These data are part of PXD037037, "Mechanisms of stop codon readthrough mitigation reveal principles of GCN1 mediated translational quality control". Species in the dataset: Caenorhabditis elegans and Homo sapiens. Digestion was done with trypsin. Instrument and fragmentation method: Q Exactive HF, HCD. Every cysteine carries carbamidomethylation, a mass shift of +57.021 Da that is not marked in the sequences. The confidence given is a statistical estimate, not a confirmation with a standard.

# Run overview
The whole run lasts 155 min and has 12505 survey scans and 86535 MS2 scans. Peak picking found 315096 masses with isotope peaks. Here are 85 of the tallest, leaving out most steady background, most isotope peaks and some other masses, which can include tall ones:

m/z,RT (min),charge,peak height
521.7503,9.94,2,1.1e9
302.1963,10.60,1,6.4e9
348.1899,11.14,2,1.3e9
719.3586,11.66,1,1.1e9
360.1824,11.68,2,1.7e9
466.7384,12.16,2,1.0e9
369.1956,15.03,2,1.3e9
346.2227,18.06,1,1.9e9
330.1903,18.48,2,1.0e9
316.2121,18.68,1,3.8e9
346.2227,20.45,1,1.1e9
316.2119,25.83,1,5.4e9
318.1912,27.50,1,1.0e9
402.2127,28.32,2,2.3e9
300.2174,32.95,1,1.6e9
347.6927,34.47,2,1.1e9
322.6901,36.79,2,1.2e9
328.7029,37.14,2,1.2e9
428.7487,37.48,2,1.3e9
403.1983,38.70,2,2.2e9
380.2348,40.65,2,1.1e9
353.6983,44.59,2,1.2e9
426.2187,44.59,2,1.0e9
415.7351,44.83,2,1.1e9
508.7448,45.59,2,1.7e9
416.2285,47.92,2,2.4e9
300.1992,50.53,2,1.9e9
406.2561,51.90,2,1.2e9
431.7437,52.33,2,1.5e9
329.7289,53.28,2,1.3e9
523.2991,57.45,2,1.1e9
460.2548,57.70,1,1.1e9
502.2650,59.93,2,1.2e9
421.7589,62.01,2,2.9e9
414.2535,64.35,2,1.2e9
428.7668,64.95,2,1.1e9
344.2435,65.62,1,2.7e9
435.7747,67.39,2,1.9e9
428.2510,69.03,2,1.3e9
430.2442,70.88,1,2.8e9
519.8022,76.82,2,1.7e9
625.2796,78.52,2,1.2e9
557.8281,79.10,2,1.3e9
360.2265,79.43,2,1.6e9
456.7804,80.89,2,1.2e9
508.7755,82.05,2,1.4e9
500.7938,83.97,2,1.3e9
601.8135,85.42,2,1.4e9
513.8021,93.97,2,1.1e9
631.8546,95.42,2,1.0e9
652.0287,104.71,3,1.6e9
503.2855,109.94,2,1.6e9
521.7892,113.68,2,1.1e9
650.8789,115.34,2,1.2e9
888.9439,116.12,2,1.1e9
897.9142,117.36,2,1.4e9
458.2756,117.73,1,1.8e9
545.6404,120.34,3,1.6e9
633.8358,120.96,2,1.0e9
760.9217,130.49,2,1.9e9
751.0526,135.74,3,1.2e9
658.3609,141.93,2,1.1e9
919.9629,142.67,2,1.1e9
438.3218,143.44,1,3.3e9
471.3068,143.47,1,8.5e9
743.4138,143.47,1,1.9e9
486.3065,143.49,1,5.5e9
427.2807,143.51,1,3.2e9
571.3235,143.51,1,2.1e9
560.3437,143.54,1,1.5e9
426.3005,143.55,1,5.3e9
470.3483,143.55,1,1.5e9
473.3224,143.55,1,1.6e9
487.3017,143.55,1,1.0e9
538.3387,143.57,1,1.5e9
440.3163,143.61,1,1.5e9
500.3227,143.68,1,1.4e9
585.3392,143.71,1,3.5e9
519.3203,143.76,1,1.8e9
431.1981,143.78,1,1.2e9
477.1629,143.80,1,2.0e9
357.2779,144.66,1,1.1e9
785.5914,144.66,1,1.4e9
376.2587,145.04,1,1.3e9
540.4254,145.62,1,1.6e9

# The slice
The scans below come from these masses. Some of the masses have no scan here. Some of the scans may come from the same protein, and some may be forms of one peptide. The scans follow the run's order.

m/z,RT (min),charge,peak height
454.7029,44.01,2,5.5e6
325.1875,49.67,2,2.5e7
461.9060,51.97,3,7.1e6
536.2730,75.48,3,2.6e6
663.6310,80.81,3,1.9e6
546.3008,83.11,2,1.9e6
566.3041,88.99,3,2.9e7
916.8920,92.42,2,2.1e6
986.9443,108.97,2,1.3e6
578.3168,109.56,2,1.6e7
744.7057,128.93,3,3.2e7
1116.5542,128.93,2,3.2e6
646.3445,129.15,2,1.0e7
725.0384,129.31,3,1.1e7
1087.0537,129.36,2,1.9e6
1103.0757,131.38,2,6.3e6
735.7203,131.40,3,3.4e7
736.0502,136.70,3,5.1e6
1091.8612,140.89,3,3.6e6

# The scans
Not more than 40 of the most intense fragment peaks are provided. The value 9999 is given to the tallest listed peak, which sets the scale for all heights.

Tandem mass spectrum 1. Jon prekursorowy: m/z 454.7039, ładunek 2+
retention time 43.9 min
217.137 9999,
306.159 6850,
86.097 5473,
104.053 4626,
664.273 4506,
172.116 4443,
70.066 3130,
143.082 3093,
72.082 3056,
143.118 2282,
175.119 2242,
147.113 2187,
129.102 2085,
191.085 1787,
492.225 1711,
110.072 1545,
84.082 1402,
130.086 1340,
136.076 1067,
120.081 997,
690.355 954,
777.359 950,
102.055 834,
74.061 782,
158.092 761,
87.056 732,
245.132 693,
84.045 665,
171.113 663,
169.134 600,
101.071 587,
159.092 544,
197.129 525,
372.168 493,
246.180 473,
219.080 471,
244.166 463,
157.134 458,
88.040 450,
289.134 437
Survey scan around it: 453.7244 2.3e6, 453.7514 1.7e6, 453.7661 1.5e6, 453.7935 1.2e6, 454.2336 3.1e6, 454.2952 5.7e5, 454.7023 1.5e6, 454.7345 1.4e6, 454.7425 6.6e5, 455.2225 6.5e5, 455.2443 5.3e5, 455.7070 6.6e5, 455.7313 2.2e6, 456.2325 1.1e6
Best hit: MIGDADMR
Assignment confidence: 0.99
Ion assignments:
217.137 9999 = a(2),
306.159 6850 = y(2),
86.097 5473 = Imm-L/I,
104.053 4626 = Imm-M,
664.273 4506 = y(6),
172.116 4443 = unassigned,
70.066 3130 = unassigned,
143.082 3093 = unassigned,
72.082 3056 = unassigned,
143.118 2282 = int(IG-CO),
175.119 2242 = y(1),
147.113 2187 = unassigned,
129.102 2085 = unassigned,
191.085 1787 = unassigned,
492.225 1711 = y(4),
110.072 1545 = unassigned,
84.082 1402 = unassigned,
130.086 1340 = unassigned,
136.076 1067 = unassigned,
120.081 997 = unassigned,
690.355 954 = unassigned,
777.359 950 = y(7),
102.055 834 = unassigned,
74.061 782 = unassigned,
158.092 761 = y(1)-NH3,
87.056 732 = unassigned,
245.132 693 = b(2),
84.045 665 = unassigned,
171.113 663 = int(IG),
169.134 600 = unassigned,
101.071 587 = unassigned,
159.092 544 = unassigned,
197.129 525 = unassigned,
372.168 493 = unassigned,
246.180 473 = unassigned,
219.080 471 = unassigned,
244.166 463 = unassigned,
157.134 458 = unassigned,
88.040 450 = Imm-D,
289.134 437 = y(2)-NH3

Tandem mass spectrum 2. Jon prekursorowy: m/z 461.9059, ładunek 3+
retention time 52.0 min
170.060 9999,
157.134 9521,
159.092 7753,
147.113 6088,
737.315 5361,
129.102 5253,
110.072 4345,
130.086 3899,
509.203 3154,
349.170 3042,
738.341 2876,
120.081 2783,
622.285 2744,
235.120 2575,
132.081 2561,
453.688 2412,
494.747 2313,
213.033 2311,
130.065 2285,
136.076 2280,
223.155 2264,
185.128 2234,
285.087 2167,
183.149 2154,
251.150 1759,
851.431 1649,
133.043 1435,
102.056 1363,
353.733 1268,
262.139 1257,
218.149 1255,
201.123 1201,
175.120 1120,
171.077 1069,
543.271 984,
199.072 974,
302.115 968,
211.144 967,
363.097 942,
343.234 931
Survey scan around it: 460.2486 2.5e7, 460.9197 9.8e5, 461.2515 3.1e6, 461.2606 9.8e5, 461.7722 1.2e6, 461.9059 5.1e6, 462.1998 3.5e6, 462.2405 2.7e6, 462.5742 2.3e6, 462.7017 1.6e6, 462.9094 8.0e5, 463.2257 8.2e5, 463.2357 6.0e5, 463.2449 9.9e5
Best hit: ALNPHIGYDNAAK
Assignment confidence: 0.99
Ion assignments:
170.060 9999 = unassigned,
157.134 9521 = a(2),
159.092 7753 = unassigned,
147.113 6088 = y(1),
737.315 5361 = unassigned,
129.102 5253 = y(1)-H2O,
110.072 4345 = Imm-H,
130.086 3899 = y(1)-NH3,
509.203 3154 = unassigned,
349.170 3042 = unassigned,
738.341 2876 = y(7),
120.081 2783 = unassigned,
622.285 2744 = unassigned,
235.120 2575 = unassigned,
132.081 2561 = unassigned,
453.688 2412 = unassigned,
494.747 2313 = y(9)++,
213.033 2311 = unassigned,
130.065 2285 = unassigned,
136.076 2280 = Imm-Y,
223.155 2264 = unassigned,
185.128 2234 = b(2),
285.087 2167 = unassigned,
183.149 2154 = unassigned,
251.150 1759 = unassigned,
851.431 1649 = y(8),
133.043 1435 = unassigned,
102.056 1363 = unassigned,
353.733 1268 = unassigned,
262.139 1257 = unassigned,
218.149 1255 = y(2),
201.123 1201 = y(2)-NH3,
175.120 1120 = unassigned,
171.077 1069 = unassigned,
543.271 984 = y(10)++,
199.072 974 = unassigned,
302.115 968 = unassigned,
211.144 967 = unassigned,
363.097 942 = unassigned,
343.234 931 = unassigned

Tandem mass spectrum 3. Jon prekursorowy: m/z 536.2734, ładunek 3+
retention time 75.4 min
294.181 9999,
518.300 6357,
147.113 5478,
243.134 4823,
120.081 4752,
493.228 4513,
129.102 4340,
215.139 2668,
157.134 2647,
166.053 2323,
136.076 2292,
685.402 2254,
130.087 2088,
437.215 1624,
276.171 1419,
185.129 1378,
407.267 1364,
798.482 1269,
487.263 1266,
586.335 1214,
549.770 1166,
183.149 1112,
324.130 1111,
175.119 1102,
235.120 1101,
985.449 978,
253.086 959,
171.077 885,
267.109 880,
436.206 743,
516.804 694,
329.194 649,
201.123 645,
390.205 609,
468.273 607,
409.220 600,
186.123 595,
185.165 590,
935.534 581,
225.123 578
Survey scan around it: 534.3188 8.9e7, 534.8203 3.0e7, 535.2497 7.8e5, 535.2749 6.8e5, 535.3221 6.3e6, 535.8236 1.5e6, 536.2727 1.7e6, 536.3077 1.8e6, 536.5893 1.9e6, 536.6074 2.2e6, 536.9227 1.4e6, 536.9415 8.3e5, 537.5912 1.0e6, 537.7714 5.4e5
Best hit: LAN[Deamidated]DCPHIVVGTPGR
Assignment confidence: 0.95
Ion assignments:
294.181 9999 = unassigned,
518.300 6357 = unassigned,
147.113 5478 = unassigned,
243.134 4823 = unassigned,
120.081 4752 = unassigned,
493.228 4513 = unassigned,
129.102 4340 = unassigned,
215.139 2668 = unassigned,
157.134 2647 = a(2),
166.053 2323 = unassigned,
136.076 2292 = unassigned,
685.402 2254 = y(7),
130.087 2088 = unassigned,
437.215 1624 = unassigned,
276.171 1419 = unassigned,
185.129 1378 = b(2),
407.267 1364 = unassigned,
798.482 1269 = y(8),
487.263 1266 = y(5),
586.335 1214 = y(6),
549.770 1166 = unassigned,
183.149 1112 = unassigned,
324.130 1111 = unassigned,
175.119 1102 = y(1),
235.120 1101 = unassigned,
985.449 978 = unassigned,
253.086 959 = unassigned,
171.077 885 = unassigned,
267.109 880 = unassigned,
436.206 743 = unassigned,
516.804 694 = y(10)++,
329.194 649 = y(3),
201.123 645 = unassigned,
390.205 609 = unassigned,
468.273 607 = y(9)++,
409.220 600 = unassigned,
186.123 595 = unassigned,
185.165 590 = unassigned,
935.534 581 = y(9),
225.123 578 = unassigned

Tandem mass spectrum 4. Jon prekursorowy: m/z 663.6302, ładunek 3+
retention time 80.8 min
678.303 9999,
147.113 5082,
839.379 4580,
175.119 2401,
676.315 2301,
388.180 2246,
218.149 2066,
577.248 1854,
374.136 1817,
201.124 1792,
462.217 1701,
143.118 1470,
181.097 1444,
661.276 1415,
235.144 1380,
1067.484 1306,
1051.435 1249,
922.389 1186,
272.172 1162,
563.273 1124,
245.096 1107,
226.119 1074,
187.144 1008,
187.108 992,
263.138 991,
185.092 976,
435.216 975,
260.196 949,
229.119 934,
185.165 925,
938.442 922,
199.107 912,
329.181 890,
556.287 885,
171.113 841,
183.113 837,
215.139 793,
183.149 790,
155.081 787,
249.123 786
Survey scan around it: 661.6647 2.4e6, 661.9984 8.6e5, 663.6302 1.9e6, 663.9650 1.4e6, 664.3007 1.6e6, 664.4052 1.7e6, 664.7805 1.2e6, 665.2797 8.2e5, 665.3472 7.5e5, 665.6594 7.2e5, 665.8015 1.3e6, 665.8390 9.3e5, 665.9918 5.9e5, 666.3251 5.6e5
Best hit: RFMQDPM[Oxidation]EVYVDDEAK
Assignment confidence: 0.99
Ion assignments:
678.303 9999 = b(5),
147.113 5082 = y(1),
839.379 4580 = y(7),
175.119 2401 = unassigned,
676.315 2301 = y(6),
388.180 2246 = b(6)++,
218.149 2066 = y(2),
577.248 1854 = y(5),
374.136 1817 = int(PM[Oxidation]E),
201.124 1792 = y(2)-NH3,
462.217 1701 = y(4),
143.118 1470 = unassigned,
181.097 1444 = unassigned,
661.276 1415 = b(5)-NH3,
235.144 1380 = int(VY-CO),
1067.484 1306 = y(9),
1051.435 1249 = b(8),
922.389 1186 = b(7),
272.172 1162 = unassigned,
563.273 1124 = b(4),
245.096 1107 = int(PM[Oxidation]),
226.119 1074 = unassigned,
187.144 1008 = unassigned,
187.108 992 = unassigned,
263.138 991 = int(VY),
185.092 976 = unassigned,
435.216 975 = b(3),
260.196 949 = unassigned,
229.119 934 = int(EV),
185.165 925 = unassigned,
938.442 922 = y(8),
199.107 912 = unassigned,
329.181 890 = y(3)-H2O,
556.287 885 = unassigned,
171.113 841 = unassigned,
183.113 837 = unassigned,
215.139 793 = unassigned,
183.149 790 = unassigned,
155.081 787 = unassigned,
249.123 786 = unassigned

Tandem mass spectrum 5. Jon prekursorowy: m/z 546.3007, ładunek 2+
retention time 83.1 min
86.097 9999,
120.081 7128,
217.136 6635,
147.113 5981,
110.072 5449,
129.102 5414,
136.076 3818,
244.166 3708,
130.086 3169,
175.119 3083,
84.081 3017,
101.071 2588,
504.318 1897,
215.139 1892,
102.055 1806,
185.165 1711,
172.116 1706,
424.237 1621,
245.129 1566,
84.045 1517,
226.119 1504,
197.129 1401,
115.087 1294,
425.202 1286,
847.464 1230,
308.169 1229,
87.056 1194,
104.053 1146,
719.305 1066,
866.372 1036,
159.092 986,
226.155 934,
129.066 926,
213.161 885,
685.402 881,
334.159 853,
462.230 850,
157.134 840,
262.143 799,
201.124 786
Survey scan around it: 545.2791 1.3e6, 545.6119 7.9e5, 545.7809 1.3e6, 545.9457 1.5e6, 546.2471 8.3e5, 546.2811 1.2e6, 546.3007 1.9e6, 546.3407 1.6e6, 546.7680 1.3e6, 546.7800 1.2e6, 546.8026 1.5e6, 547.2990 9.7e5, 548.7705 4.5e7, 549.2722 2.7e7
Best hit: unassigned

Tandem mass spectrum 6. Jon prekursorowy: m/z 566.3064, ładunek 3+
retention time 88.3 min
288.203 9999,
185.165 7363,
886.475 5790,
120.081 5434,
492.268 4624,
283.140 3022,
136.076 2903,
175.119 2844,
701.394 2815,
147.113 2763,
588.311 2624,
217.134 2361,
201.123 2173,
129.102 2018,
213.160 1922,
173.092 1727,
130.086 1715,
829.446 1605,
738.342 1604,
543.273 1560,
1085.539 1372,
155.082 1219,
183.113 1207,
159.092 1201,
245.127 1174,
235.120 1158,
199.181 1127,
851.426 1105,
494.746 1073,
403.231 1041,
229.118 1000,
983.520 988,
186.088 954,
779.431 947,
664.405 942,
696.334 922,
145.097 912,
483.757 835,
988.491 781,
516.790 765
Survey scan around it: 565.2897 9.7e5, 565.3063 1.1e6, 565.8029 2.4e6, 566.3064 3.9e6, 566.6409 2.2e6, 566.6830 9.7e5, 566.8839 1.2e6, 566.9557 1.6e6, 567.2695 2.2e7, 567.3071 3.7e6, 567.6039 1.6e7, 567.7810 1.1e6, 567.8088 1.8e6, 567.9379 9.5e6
Relative to scan 2, this peptide measures about 313.20 Da heavier. The peaks in common include that scan's y(1), y(7), y(8), y(9)++ and y(10)++.
Best hit: LVTALNPHIGYDNAAK
Assignment confidence: 0.99
Ion assignments:
288.203 9999 = unassigned,
185.165 7363 = a(2),
886.475 5790 = unassigned,
120.081 5434 = unassigned,
492.268 4624 = unassigned,
283.140 3022 = unassigned,
136.076 2903 = Imm-Y,
175.119 2844 = unassigned,
701.394 2815 = unassigned,
147.113 2763 = y(1),
588.311 2624 = unassigned,
217.134 2361 = unassigned,
201.123 2173 = y(2)-NH3,
129.102 2018 = y(1)-H2O,
213.160 1922 = b(2),
173.092 1727 = unassigned,
130.086 1715 = y(1)-NH3,
829.446 1605 = unassigned,
738.342 1604 = y(7),
543.273 1560 = y(10)++,
1085.539 1372 = y(10),
155.082 1219 = unassigned,
183.113 1207 = unassigned,
159.092 1201 = unassigned,
245.127 1174 = unassigned,
235.120 1158 = unassigned,
199.181 1127 = unassigned,
851.426 1105 = y(8),
494.746 1073 = y(9)++,
403.231 1041 = y(4),
229.118 1000 = unassigned,
983.520 988 = unassigned,
186.088 954 = unassigned,
779.431 947 = unassigned,
664.405 942 = unassigned,
696.334 922 = unassigned,
145.097 912 = y(3)++,
483.757 835 = unassigned,
988.491 781 = y(9),
516.790 765 = unassigned

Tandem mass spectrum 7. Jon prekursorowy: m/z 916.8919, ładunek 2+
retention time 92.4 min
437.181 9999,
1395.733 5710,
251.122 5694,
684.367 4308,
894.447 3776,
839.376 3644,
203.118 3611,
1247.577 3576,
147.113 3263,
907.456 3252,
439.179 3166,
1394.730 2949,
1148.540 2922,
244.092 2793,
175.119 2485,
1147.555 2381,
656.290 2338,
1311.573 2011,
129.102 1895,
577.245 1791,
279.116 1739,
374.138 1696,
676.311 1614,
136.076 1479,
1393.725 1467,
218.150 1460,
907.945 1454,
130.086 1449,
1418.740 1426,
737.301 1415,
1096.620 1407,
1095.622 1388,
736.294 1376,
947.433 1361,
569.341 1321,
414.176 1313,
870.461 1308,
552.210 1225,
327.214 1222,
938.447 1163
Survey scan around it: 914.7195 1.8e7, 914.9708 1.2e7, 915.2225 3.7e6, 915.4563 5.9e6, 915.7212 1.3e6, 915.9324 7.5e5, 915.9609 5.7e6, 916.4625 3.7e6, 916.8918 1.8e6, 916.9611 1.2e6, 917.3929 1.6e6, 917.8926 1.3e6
Relative to scan 4, the neutral mass is about 156.10 Da lighter. Shared peaks include scan 4's y(1), y(2), y(5), y(6), y(7) and y(8). Moved by the same mass: scan 4's b(3) to 279.116 (b(2) here).
Best hit: FMQDPM[Oxidation]EVYVDDEAK
Assignment confidence: 0.99
Ion assignments:
437.181 9999 = unassigned,
1395.733 5710 = unassigned,
251.122 5694 = a(2),
684.367 4308 = unassigned,
894.447 3776 = unassigned,
839.376 3644 = y(7),
203.118 3611 = unassigned,
1247.577 3576 = y(11)-CH4SO,
147.113 3263 = y(1),
907.456 3252 = unassigned,
439.179 3166 = unassigned,
1394.730 2949 = unassigned,
1148.540 2922 = unassigned,
244.092 2793 = unassigned,
175.119 2485 = unassigned,
1147.555 2381 = unassigned,
656.290 2338 = y(11)++,
1311.573 2011 = y(11),
129.102 1895 = y(1)-H2O,
577.245 1791 = y(5),
279.116 1739 = b(2),
374.138 1696 = int(PM[Oxidation]E),
676.311 1614 = y(6),
136.076 1479 = Imm-Y,
1393.725 1467 = unassigned,
218.150 1460 = y(2),
907.945 1454 = unassigned,
130.086 1449 = y(1)-NH3,
1418.740 1426 = unassigned,
737.301 1415 = unassigned,
1096.620 1407 = unassigned,
1095.622 1388 = unassigned,
736.294 1376 = unassigned,
947.433 1361 = unassigned,
569.341 1321 = unassigned,
414.176 1313 = unassigned,
870.461 1308 = unassigned,
552.210 1225 = unassigned,
327.214 1222 = unassigned,
938.447 1163 = y(8)

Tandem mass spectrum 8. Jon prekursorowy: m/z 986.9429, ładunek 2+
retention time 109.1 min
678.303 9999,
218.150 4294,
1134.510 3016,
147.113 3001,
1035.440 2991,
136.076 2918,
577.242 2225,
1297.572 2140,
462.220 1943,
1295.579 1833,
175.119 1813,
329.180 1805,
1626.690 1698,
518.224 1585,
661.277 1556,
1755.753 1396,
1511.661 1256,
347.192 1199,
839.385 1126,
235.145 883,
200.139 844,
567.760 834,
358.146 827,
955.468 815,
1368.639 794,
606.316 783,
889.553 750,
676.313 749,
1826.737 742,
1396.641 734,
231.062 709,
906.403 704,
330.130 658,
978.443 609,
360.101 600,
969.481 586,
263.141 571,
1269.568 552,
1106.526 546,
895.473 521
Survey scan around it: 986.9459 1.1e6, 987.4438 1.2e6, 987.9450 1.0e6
Compared with scan 4, this peptide measures about 16.00 Da lighter. Shared peaks include scan 4's b(5), y(1), y(2), y(4), y(5), y(6) and y(7). Moved by the same mass: that scan's b(7) to 906.403, b(8) to 1035.440.
Best hit: RFMQDPMEVYVDDEAK
Assignment confidence: 0.99
Ion assignments:
678.303 9999 = b(5),
218.150 4294 = y(2),
1134.510 3016 = b(9),
147.113 3001 = y(1),
1035.440 2991 = b(8),
136.076 2918 = Imm-Y,
577.242 2225 = y(5),
1297.572 2140 = b(10),
462.220 1943 = y(4),
1295.579 1833 = y(11),
175.119 1813 = unassigned,
329.180 1805 = y(3)-H2O,
1626.690 1698 = b(13),
518.224 1585 = b(8)++,
661.277 1556 = b(5)-NH3,
1755.753 1396 = b(14),
1511.661 1256 = b(12),
347.192 1199 = y(3),
839.385 1126 = y(7),
235.145 883 = int(VY-CO),
200.139 844 = y(2)-H2O,
567.760 834 = b(9)++,
358.146 827 = int(PME),
955.468 815 = unassigned,
1368.639 794 = a(11),
606.316 783 = unassigned,
889.553 750 = unassigned,
676.313 749 = y(6),
1826.737 742 = unassigned,
1396.641 734 = b(11),
231.062 709 = int(DD),
906.403 704 = b(7),
330.130 658 = int(VDD),
978.443 609 = precursor-NH3++,
360.101 600 = int(DDE),
969.481 586 = unassigned,
263.141 571 = int(VY),
1269.568 552 = a(10),
1106.526 546 = unassigned,
895.473 521 = unassigned

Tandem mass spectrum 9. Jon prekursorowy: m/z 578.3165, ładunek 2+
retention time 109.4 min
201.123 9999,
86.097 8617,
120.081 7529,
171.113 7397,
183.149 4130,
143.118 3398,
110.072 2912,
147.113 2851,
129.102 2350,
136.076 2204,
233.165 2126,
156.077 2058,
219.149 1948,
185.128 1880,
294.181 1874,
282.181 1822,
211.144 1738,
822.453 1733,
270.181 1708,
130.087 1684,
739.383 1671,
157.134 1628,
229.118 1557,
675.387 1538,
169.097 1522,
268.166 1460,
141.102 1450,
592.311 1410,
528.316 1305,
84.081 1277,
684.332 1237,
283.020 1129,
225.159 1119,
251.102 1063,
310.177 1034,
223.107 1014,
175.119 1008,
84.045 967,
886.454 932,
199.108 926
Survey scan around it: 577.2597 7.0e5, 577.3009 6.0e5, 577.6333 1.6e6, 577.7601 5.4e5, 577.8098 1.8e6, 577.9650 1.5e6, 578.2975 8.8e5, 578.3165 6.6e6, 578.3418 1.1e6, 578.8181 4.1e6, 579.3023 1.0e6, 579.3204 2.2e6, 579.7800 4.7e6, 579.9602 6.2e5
Best hit: VAVFFGGM[Oxidation]AIK
Assignment confidence: 0.99
Ion assignments:
201.123 9999 = unassigned,
86.097 8617 = Imm-L/I,
120.081 7529 = Imm-F,
171.113 7397 = b(2),
183.149 4130 = unassigned,
143.118 3398 = a(2),
110.072 2912 = unassigned,
147.113 2851 = y(1),
129.102 2350 = y(1)-H2O,
136.076 2204 = unassigned,
233.165 2126 = unassigned,
156.077 2058 = unassigned,
219.149 1948 = unassigned,
185.128 1880 = unassigned,
294.181 1874 = unassigned,
282.181 1822 = unassigned,
211.144 1738 = unassigned,
822.453 1733 = y(8)-CH4SO,
270.181 1708 = b(3),
130.087 1684 = y(1)-NH3,
739.383 1671 = y(7),
157.134 1628 = unassigned,
229.118 1557 = unassigned,
675.387 1538 = y(7)-CH4SO,
169.097 1522 = unassigned,
268.166 1460 = unassigned,
141.102 1450 = unassigned,
592.311 1410 = y(6),
528.316 1305 = y(6)-CH4SO,
84.081 1277 = Imm-K-NH3,
684.332 1237 = unassigned,
283.020 1129 = unassigned,
225.159 1119 = unassigned,
251.102 1063 = unassigned,
310.177 1034 = unassigned,
223.107 1014 = unassigned,
175.119 1008 = unassigned,
84.045 967 = unassigned,
886.454 932 = y(8),
199.108 926 = unassigned

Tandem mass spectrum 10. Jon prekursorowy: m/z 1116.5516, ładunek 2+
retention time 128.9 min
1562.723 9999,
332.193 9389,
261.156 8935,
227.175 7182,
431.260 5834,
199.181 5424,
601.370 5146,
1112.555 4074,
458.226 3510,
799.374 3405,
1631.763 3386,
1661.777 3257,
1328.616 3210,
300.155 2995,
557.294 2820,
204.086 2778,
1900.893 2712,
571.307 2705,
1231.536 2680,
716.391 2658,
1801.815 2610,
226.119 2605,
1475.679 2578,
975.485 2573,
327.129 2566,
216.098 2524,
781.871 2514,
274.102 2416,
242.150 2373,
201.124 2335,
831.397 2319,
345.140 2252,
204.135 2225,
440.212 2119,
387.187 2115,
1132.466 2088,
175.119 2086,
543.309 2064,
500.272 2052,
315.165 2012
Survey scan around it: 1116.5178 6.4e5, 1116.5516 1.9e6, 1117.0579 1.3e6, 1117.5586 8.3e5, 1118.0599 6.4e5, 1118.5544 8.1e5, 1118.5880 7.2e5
Best hit: LLADSAVSFTDHCVDGIVANK
Assignment confidence: 0.99
Ion assignments:
1562.723 9999 = y(14),
332.193 9389 = y(3),
261.156 8935 = y(2),
227.175 7182 = b(2),
431.260 5834 = y(4),
199.181 5424 = a(2),
601.370 5146 = y(6),
1112.555 4074 = y(10),
458.226 3510 = unassigned,
799.374 3405 = unassigned,
1631.763 3386 = b(15),
1661.777 3257 = y(15),
1328.616 3210 = y(12),
300.155 2995 = int(LAD),
557.294 2820 = unassigned,
204.086 2778 = unassigned,
1900.893 2712 = b(18),
571.307 2705 = b(6),
1231.536 2680 = unassigned,
716.391 2658 = y(7),
1801.815 2610 = b(17),
226.119 2605 = unassigned,
1475.679 2578 = y(13),
975.485 2573 = y(9),
327.129 2566 = unassigned,
216.098 2524 = unassigned,
781.871 2514 = y(14)++,
274.102 2416 = int(ADS),
242.150 2373 = unassigned,
201.124 2335 = unassigned,
831.397 2319 = y(15)++,
345.140 2252 = int(ADSA),
204.135 2225 = unassigned,
440.212 2119 = unassigned,
387.187 2115 = int(LADS),
1132.466 2088 = unassigned,
175.119 2086 = unassigned,
543.309 2064 = a(6),
500.272 2052 = b(5),
315.165 2012 = y(3)-NH3

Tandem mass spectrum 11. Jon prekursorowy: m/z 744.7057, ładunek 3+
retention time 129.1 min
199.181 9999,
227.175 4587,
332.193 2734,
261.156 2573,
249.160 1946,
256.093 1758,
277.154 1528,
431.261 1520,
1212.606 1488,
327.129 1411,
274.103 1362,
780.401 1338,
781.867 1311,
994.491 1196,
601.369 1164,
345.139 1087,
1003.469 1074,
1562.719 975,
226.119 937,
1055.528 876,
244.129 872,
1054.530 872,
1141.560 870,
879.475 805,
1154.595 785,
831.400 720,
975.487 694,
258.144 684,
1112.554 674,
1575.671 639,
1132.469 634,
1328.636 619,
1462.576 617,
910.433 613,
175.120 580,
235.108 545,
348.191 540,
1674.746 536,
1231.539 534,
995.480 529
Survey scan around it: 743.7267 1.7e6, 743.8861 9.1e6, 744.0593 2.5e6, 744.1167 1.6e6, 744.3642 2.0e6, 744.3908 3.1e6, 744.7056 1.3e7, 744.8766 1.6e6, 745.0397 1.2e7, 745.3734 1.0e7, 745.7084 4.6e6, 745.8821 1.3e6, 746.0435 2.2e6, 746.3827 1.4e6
Same neutral mass as scan 10, at another charge and at about the same time. The peaks in common include that scan's y(4), y(6), y(9), y(10), y(12), y(14), y(14)++ and y(15)++.
Best hit: LLADSAVSFTDHCVDGIVANK
Assignment confidence: 0.99
Ion assignments:
199.181 9999 = a(2),
227.175 4587 = b(2),
332.193 2734 = y(3),
261.156 2573 = y(2),
249.160 1946 = unassigned,
256.093 1758 = int(ADS-H2O),
277.154 1528 = unassigned,
431.261 1520 = y(4),
1212.606 1488 = unassigned,
327.129 1411 = unassigned,
274.103 1362 = int(ADS),
780.401 1338 = unassigned,
781.867 1311 = y(14)++,
994.491 1196 = unassigned,
601.369 1164 = y(6),
345.139 1087 = int(ADSA),
1003.469 1074 = y(19)++,
1562.719 975 = y(14),
226.119 937 = unassigned,
1055.528 876 = unassigned,
244.129 872 = y(2)-NH3,
1054.530 872 = unassigned,
1141.560 870 = unassigned,
879.475 805 = unassigned,
1154.595 785 = unassigned,
831.400 720 = y(15)++,
975.487 694 = y(9),
258.144 684 = int(SAV),
1112.554 674 = y(10),
1575.671 639 = unassigned,
1132.469 634 = unassigned,
1328.636 619 = y(12),
1462.576 617 = unassigned,
910.433 613 = y(17)++,
175.120 580 = unassigned,
235.108 545 = int(SF),
348.191 540 = unassigned,
1674.746 536 = unassigned,
1231.539 534 = unassigned,
995.480 529 = unassigned

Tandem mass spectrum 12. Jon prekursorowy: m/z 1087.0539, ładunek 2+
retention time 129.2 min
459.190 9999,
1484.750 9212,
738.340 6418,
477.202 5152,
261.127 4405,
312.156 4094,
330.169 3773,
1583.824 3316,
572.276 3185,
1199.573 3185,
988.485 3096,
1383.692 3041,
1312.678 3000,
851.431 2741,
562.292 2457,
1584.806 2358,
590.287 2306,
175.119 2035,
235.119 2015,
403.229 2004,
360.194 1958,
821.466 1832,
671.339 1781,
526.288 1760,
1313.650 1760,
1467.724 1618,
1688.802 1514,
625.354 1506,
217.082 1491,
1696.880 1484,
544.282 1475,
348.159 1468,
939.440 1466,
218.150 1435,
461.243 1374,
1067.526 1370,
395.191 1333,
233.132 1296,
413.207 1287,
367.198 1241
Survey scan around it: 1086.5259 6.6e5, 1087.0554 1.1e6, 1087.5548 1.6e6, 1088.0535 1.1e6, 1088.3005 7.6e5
Compared with scan 6, the neutral mass is about 476.20 Da heavier. Recurring here: that scan's y(4), y(7), y(8) and y(9).
Best hit: ESLM[Oxidation]LVTALNPHIGYDNAAK
Assignment confidence: 0.99
Ion assignments:
459.190 9999 = b(4)-H2O,
1484.750 9212 = y(14),
738.340 6418 = y(7),
477.202 5152 = b(4),
261.127 4405 = int(LM[Oxidation]),
312.156 4094 = b(3)-H2O,
330.169 3773 = b(3),
1583.824 3316 = y(15),
572.276 3185 = b(5)-H2O,
1199.573 3185 = y(11),
988.485 3096 = y(9),
1383.692 3041 = y(13),
1312.678 3000 = y(12),
851.431 2741 = y(8),
562.292 2457 = a(5),
1584.806 2358 = unassigned,
590.287 2306 = b(5),
175.119 2035 = unassigned,
235.119 2015 = int(PH),
403.229 2004 = y(4),
360.194 1958 = int(M[Oxidation]LV),
821.466 1832 = unassigned,
671.339 1781 = b(6)-H2O,
526.288 1760 = b(5)-CH4SO,
1313.650 1760 = unassigned,
1467.724 1618 = y(14)-NH3,
1688.802 1514 = unassigned,
625.354 1506 = b(6)-CH4SO,
217.082 1491 = b(2),
1696.880 1484 = y(16),
544.282 1475 = unassigned,
348.159 1468 = int(SLM[Oxidation]),
939.440 1466 = unassigned,
218.150 1435 = y(2),
461.243 1374 = int(SLM[Oxidation]L),
1067.526 1370 = y(10)-H2O,
395.191 1333 = unassigned,
233.132 1296 = int(LM[Oxidation]-CO),
413.207 1287 = b(4)-CH4SO,
367.198 1241 = unassigned

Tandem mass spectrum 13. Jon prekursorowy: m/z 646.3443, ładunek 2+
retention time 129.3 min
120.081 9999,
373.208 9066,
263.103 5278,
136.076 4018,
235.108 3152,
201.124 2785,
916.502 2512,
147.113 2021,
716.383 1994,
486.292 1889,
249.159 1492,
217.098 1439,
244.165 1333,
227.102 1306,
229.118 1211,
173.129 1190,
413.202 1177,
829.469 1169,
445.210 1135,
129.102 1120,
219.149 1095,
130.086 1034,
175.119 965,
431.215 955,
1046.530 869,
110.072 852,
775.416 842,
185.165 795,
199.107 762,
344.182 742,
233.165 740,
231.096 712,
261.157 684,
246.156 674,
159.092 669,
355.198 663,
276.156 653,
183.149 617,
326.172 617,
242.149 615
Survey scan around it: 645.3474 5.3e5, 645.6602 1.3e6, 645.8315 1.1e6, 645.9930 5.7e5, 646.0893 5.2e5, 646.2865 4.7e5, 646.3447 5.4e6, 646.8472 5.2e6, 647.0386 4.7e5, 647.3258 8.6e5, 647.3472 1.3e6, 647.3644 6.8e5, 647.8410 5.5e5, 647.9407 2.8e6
Best hit: FDISITELPEK
Assignment confidence: 0.99
Ion assignments:
120.081 9999 = Imm-F,
373.208 9066 = y(3),
263.103 5278 = b(2),
136.076 4018 = unassigned,
235.108 3152 = a(2),
201.124 2785 = int(IS),
916.502 2512 = y(8),
147.113 2021 = y(1),
716.383 1994 = y(6),
486.292 1889 = y(4),
249.159 1492 = unassigned,
217.098 1439 = unassigned,
244.165 1333 = unassigned,
227.102 1306 = int(PE),
229.118 1211 = int(DI),
173.129 1190 = int(IS-CO),
413.202 1177 = unassigned,
829.469 1169 = y(7),
445.210 1135 = b(4)-H2O,
129.102 1120 = y(1)-H2O,
219.149 1095 = unassigned,
130.086 1034 = y(1)-NH3,
175.119 965 = unassigned,
431.215 955 = int(SITE),
1046.530 869 = unassigned,
110.072 852 = unassigned,
775.416 842 = unassigned,
185.165 795 = unassigned,
199.107 762 = int(PE-CO),
344.182 742 = int(ITE),
233.165 740 = unassigned,
231.096 712 = int(TE),
261.157 684 = unassigned,
246.156 674 = unassigned,
159.092 669 = unassigned,
355.198 663 = y(3)-H2O,
276.156 653 = y(2),
183.149 617 = unassigned,
326.172 617 = int(ITE-H2O),
242.149 615 = unassigned

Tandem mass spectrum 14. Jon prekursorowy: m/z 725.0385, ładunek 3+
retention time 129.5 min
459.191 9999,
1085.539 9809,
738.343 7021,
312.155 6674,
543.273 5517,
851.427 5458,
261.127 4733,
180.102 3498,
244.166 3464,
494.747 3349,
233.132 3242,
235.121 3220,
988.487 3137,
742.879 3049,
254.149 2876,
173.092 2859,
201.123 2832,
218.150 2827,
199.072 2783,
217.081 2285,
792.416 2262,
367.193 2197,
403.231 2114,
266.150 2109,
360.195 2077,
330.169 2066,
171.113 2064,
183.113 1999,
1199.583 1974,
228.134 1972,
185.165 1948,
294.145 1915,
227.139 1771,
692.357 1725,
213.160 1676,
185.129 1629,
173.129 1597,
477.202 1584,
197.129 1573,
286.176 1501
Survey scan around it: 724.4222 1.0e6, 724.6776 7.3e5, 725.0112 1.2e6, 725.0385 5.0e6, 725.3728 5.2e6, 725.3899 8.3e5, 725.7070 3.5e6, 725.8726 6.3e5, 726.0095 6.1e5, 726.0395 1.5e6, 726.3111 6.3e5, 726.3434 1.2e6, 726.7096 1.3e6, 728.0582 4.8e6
The same neutral mass as scan 12, in a different charge state and at about the same time. Recurring here: that scan's b(3), b(4), y(2), y(4), y(7), y(8), y(9) and y(11).
Best hit: ESLM[Oxidation]LVTALNPHIGYDNAAK
Assignment confidence: 0.99
Ion assignments:
459.191 9999 = b(4)-H2O,
1085.539 9809 = y(10),
738.343 7021 = y(7),
312.155 6674 = b(3)-H2O,
543.273 5517 = y(10)++,
851.427 5458 = y(8),
261.127 4733 = int(LM[Oxidation]),
180.102 3498 = unassigned,
244.166 3464 = unassigned,
494.747 3349 = y(9)++,
233.132 3242 = int(LM[Oxidation]-CO),
235.121 3220 = int(PH),
988.487 3137 = y(9),
742.879 3049 = y(14)++,
254.149 2876 = unassigned,
173.092 2859 = int(TA),
201.123 2832 = y(2)-NH3,
218.150 2827 = y(2),
199.072 2783 = b(2)-H2O,
217.081 2285 = b(2),
792.416 2262 = y(15)++,
367.193 2197 = unassigned,
403.231 2114 = y(4),
266.150 2109 = unassigned,
360.195 2077 = int(M[Oxidation]LV),
330.169 2066 = b(3),
171.113 2064 = int(IG),
183.113 1999 = unassigned,
1199.583 1974 = y(11),
228.134 1972 = int(LN),
185.165 1948 = int(LV-CO),
294.145 1915 = unassigned,
227.139 1771 = unassigned,
692.357 1725 = y(13)++,
213.160 1676 = int(LV),
185.129 1629 = int(AL),
173.129 1597 = unassigned,
477.202 1584 = b(4),
197.129 1573 = unassigned,
286.176 1501 = int(TAL)

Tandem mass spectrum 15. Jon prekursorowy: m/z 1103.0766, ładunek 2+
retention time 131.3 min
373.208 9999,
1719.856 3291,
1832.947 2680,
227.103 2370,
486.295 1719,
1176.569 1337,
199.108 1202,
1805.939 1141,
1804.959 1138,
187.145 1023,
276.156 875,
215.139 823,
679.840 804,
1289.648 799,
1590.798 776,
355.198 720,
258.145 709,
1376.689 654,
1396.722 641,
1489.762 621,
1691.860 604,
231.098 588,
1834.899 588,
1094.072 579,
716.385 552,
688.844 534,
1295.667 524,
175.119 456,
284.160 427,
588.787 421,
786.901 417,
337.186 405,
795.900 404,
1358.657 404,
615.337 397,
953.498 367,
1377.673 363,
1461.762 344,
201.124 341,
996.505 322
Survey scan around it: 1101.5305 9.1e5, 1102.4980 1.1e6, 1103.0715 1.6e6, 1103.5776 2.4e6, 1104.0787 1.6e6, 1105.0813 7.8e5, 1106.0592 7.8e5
Relative to scan 13, the neutral mass is about 913.46 Da heavier. Recurring here: scan 13's y(2), y(3), y(4) and y(6). Shifted by that mass: scan 13's b(2) to 1176.569 (b(10) here).
Best hit: TLNSVQDRFDISITELPEK
Assignment confidence: 0.99
Ion assignments:
373.208 9999 = y(3),
1719.856 3291 = b(15),
1832.947 2680 = b(16),
227.103 2370 = int(PE),
486.295 1719 = y(4),
1176.569 1337 = b(10),
199.108 1202 = int(PE-CO),
1805.939 1141 = unassigned,
1804.959 1138 = unassigned,
187.145 1023 = a(2),
276.156 875 = y(2),
215.139 823 = b(2),
679.840 804 = b(12)-H2O++,
1289.648 799 = b(11),
1590.798 776 = b(14),
355.198 720 = y(3)-H2O,
258.145 709 = y(2)-H2O,
1376.689 654 = b(12),
1396.722 641 = unassigned,
1489.762 621 = b(13),
1691.860 604 = a(15),
231.098 588 = int(TE),
1834.899 588 = unassigned,
1094.072 579 = precursor-H2O++,
716.385 552 = y(6),
688.844 534 = b(12)++,
1295.667 524 = unassigned,
175.119 456 = unassigned,
284.160 427 = unassigned,
588.787 421 = b(10)++,
786.901 417 = b(14)-H2O++,
337.186 405 = unassigned,
795.900 404 = b(14)++,
1358.657 404 = b(12)-H2O,
615.337 397 = y(5),
953.498 367 = unassigned,
1377.673 363 = unassigned,
1461.762 344 = a(13),
201.124 341 = int(IS),
996.505 322 = unassigned

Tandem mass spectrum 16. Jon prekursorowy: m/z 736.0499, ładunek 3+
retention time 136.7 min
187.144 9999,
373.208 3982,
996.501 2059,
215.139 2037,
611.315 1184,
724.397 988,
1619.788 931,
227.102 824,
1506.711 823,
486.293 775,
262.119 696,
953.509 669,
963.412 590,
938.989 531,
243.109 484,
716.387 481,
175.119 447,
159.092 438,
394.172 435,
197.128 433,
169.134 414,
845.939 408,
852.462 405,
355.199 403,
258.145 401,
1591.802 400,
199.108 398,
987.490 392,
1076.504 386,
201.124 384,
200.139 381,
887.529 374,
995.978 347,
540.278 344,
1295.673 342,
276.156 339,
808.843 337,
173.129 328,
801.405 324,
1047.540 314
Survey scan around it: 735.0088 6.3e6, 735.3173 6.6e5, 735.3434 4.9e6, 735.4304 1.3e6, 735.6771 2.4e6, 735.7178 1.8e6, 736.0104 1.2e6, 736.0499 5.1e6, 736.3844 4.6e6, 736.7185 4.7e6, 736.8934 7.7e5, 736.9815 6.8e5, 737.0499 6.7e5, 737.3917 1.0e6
Against scan 15, the neutral mass is about 0.99 Da heavier. Shared peaks include scan 15's b(2), y(2), y(3), y(4) and y(6). Moved by the same mass: that scan's b(14) to 1591.802.
Best hit: TLN[Deamidated]SVQDRFDISITELPEK
Assignment confidence: 0.99
Ion assignments:
187.144 9999 = a(2),
373.208 3982 = y(3),
996.501 2059 = y(17)++,
215.139 2037 = b(2),
611.315 1184 = unassigned,
724.397 988 = y(12)++,
1619.788 931 = unassigned,
227.102 824 = int(PE),
1506.711 823 = unassigned,
486.293 775 = y(4),
262.119 696 = unassigned,
953.509 669 = unassigned,
963.412 590 = unassigned,
938.989 531 = y(16)++,
243.109 484 = unassigned,
716.387 481 = y(6),
175.119 447 = unassigned,
159.092 438 = unassigned,
394.172 435 = unassigned,
197.128 433 = b(2)-H2O,
169.134 414 = unassigned,
845.939 408 = y(14)++,
852.462 405 = unassigned,
355.199 403 = y(3)-H2O,
258.145 401 = y(2)-H2O,
1591.802 400 = b(14),
199.108 398 = int(PE-CO),
987.490 392 = y(17)-H2O++,
1076.504 386 = unassigned,
201.124 384 = int(IS),
200.139 381 = unassigned,
887.529 374 = unassigned,
995.978 347 = unassigned,
540.278 344 = unassigned,
1295.673 342 = unassigned,
276.156 339 = y(2),
808.843 337 = unassigned,
173.129 328 = int(IS-CO),
801.405 324 = unassigned,
1047.540 314 = unassigned

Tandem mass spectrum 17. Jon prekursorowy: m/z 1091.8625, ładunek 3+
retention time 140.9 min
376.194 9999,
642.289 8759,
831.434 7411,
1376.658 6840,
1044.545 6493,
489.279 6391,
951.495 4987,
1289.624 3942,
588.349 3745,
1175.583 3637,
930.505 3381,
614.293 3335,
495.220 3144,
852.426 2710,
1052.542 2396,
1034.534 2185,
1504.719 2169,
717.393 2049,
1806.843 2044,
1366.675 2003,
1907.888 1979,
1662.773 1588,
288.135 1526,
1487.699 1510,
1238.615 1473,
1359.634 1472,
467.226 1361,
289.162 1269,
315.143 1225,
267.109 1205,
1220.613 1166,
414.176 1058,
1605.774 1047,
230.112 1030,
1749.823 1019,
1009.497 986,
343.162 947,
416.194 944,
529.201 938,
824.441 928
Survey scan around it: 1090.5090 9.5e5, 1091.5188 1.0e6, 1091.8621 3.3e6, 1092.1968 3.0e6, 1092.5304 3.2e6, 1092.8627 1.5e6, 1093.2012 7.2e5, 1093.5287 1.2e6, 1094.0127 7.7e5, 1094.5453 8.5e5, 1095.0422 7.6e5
Best hit: LDEHFPLVTWQTGSGTQSNMNVNEVISNR
Assignment confidence: 0.99
Ion assignments:
376.194 9999 = y(3),
642.289 8759 = b(5),
831.434 7411 = y(7),
1376.658 6840 = y(12),
1044.545 6493 = y(9),
489.279 6391 = y(4),
951.495 4987 = b(8),
1289.624 3942 = y(11),
588.349 3745 = y(5),
1175.583 3637 = y(10),
930.505 3381 = y(8),
614.293 3335 = a(5),
495.220 3144 = b(4),
852.426 2710 = b(7),
1052.542 2396 = b(9),
1034.534 2185 = b(9)-H2O,
1504.719 2169 = y(13),
717.393 2049 = y(6),
1806.843 2044 = y(17),
1366.675 2003 = b(11),
1907.888 1979 = y(18),
1662.773 1588 = unassigned,
288.135 1526 = int(TW),
1487.699 1510 = y(13)-NH3,
1238.615 1473 = b(10),
1359.634 1472 = y(12)-NH3,
467.226 1361 = a(4),
289.162 1269 = y(2),
315.143 1225 = int(WQ),
267.109 1205 = int(EH),
1220.613 1166 = b(10)-H2O,
414.176 1058 = int(EHF),
1605.774 1047 = y(14),
230.112 1030 = int(QT),
1749.823 1019 = y(16),
1009.497 986 = unassigned,
343.162 947 = int(VNE),
416.194 944 = int(TWQ),
529.201 938 = int(DEHF),
824.441 928 = unassigned

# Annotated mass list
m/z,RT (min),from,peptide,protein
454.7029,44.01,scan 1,MIGDADMR,hel-1
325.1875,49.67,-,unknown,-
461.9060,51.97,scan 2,ALNPHIGYDNAAK,fum-1
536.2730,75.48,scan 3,LAN[Deamidated]DCPHIVVGTPGR,hel-1
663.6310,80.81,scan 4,RFMQDPM[Oxidation]EVYVDDEAK,hel-1
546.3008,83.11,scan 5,unknown,-
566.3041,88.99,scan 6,LVTALNPHIGYDNAAK,fum-1
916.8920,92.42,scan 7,FMQDPM[Oxidation]EVYVDDEAK,hel-1
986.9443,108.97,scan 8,RFMQDPMEVYVDDEAK,hel-1
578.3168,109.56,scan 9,VAVFFGGM[Oxidation]AIK,hel-1
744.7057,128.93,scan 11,LLADSAVSFTDHCVDGIVANK,fum-1
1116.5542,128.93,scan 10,LLADSAVSFTDHCVDGIVANK,fum-1
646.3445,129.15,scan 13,FDISITELPEK,hel-1
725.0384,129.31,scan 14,ESLM[Oxidation]LVTALNPHIGYDNAAK,fum-1
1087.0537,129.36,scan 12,ESLM[Oxidation]LVTALNPHIGYDNAAK,fum-1
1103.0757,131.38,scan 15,TLNSVQDRFDISITELPEK,hel-1
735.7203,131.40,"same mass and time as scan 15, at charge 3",TLNSVQDRFDISITELPEK,hel-1
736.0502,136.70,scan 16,TLN[Deamidated]SVQDRFDISITELPEK,hel-1
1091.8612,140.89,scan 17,LDEHFPLVTWQTGSGTQSNMNVNEVISNR,fum-1

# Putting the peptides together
- Scans 1, 3, 4, 7, 8, 9, 13, 15 and 16: 7 peptides of Spliceosome RNA helicase DDX39B homolog (hel-1, Q18212). These scans cover residues 141-151, 157-171, 197-204, 237-252 and 395-413 of its 425 residues.
- Scans 2, 6, 10, 11, 12, 14 and 17: 5 peptides of Probable fumarate hydratase, mitochondrial (fum-1, O17214). These scans cover residues 123-151, 413-433 and 442-461 of its 501 residues.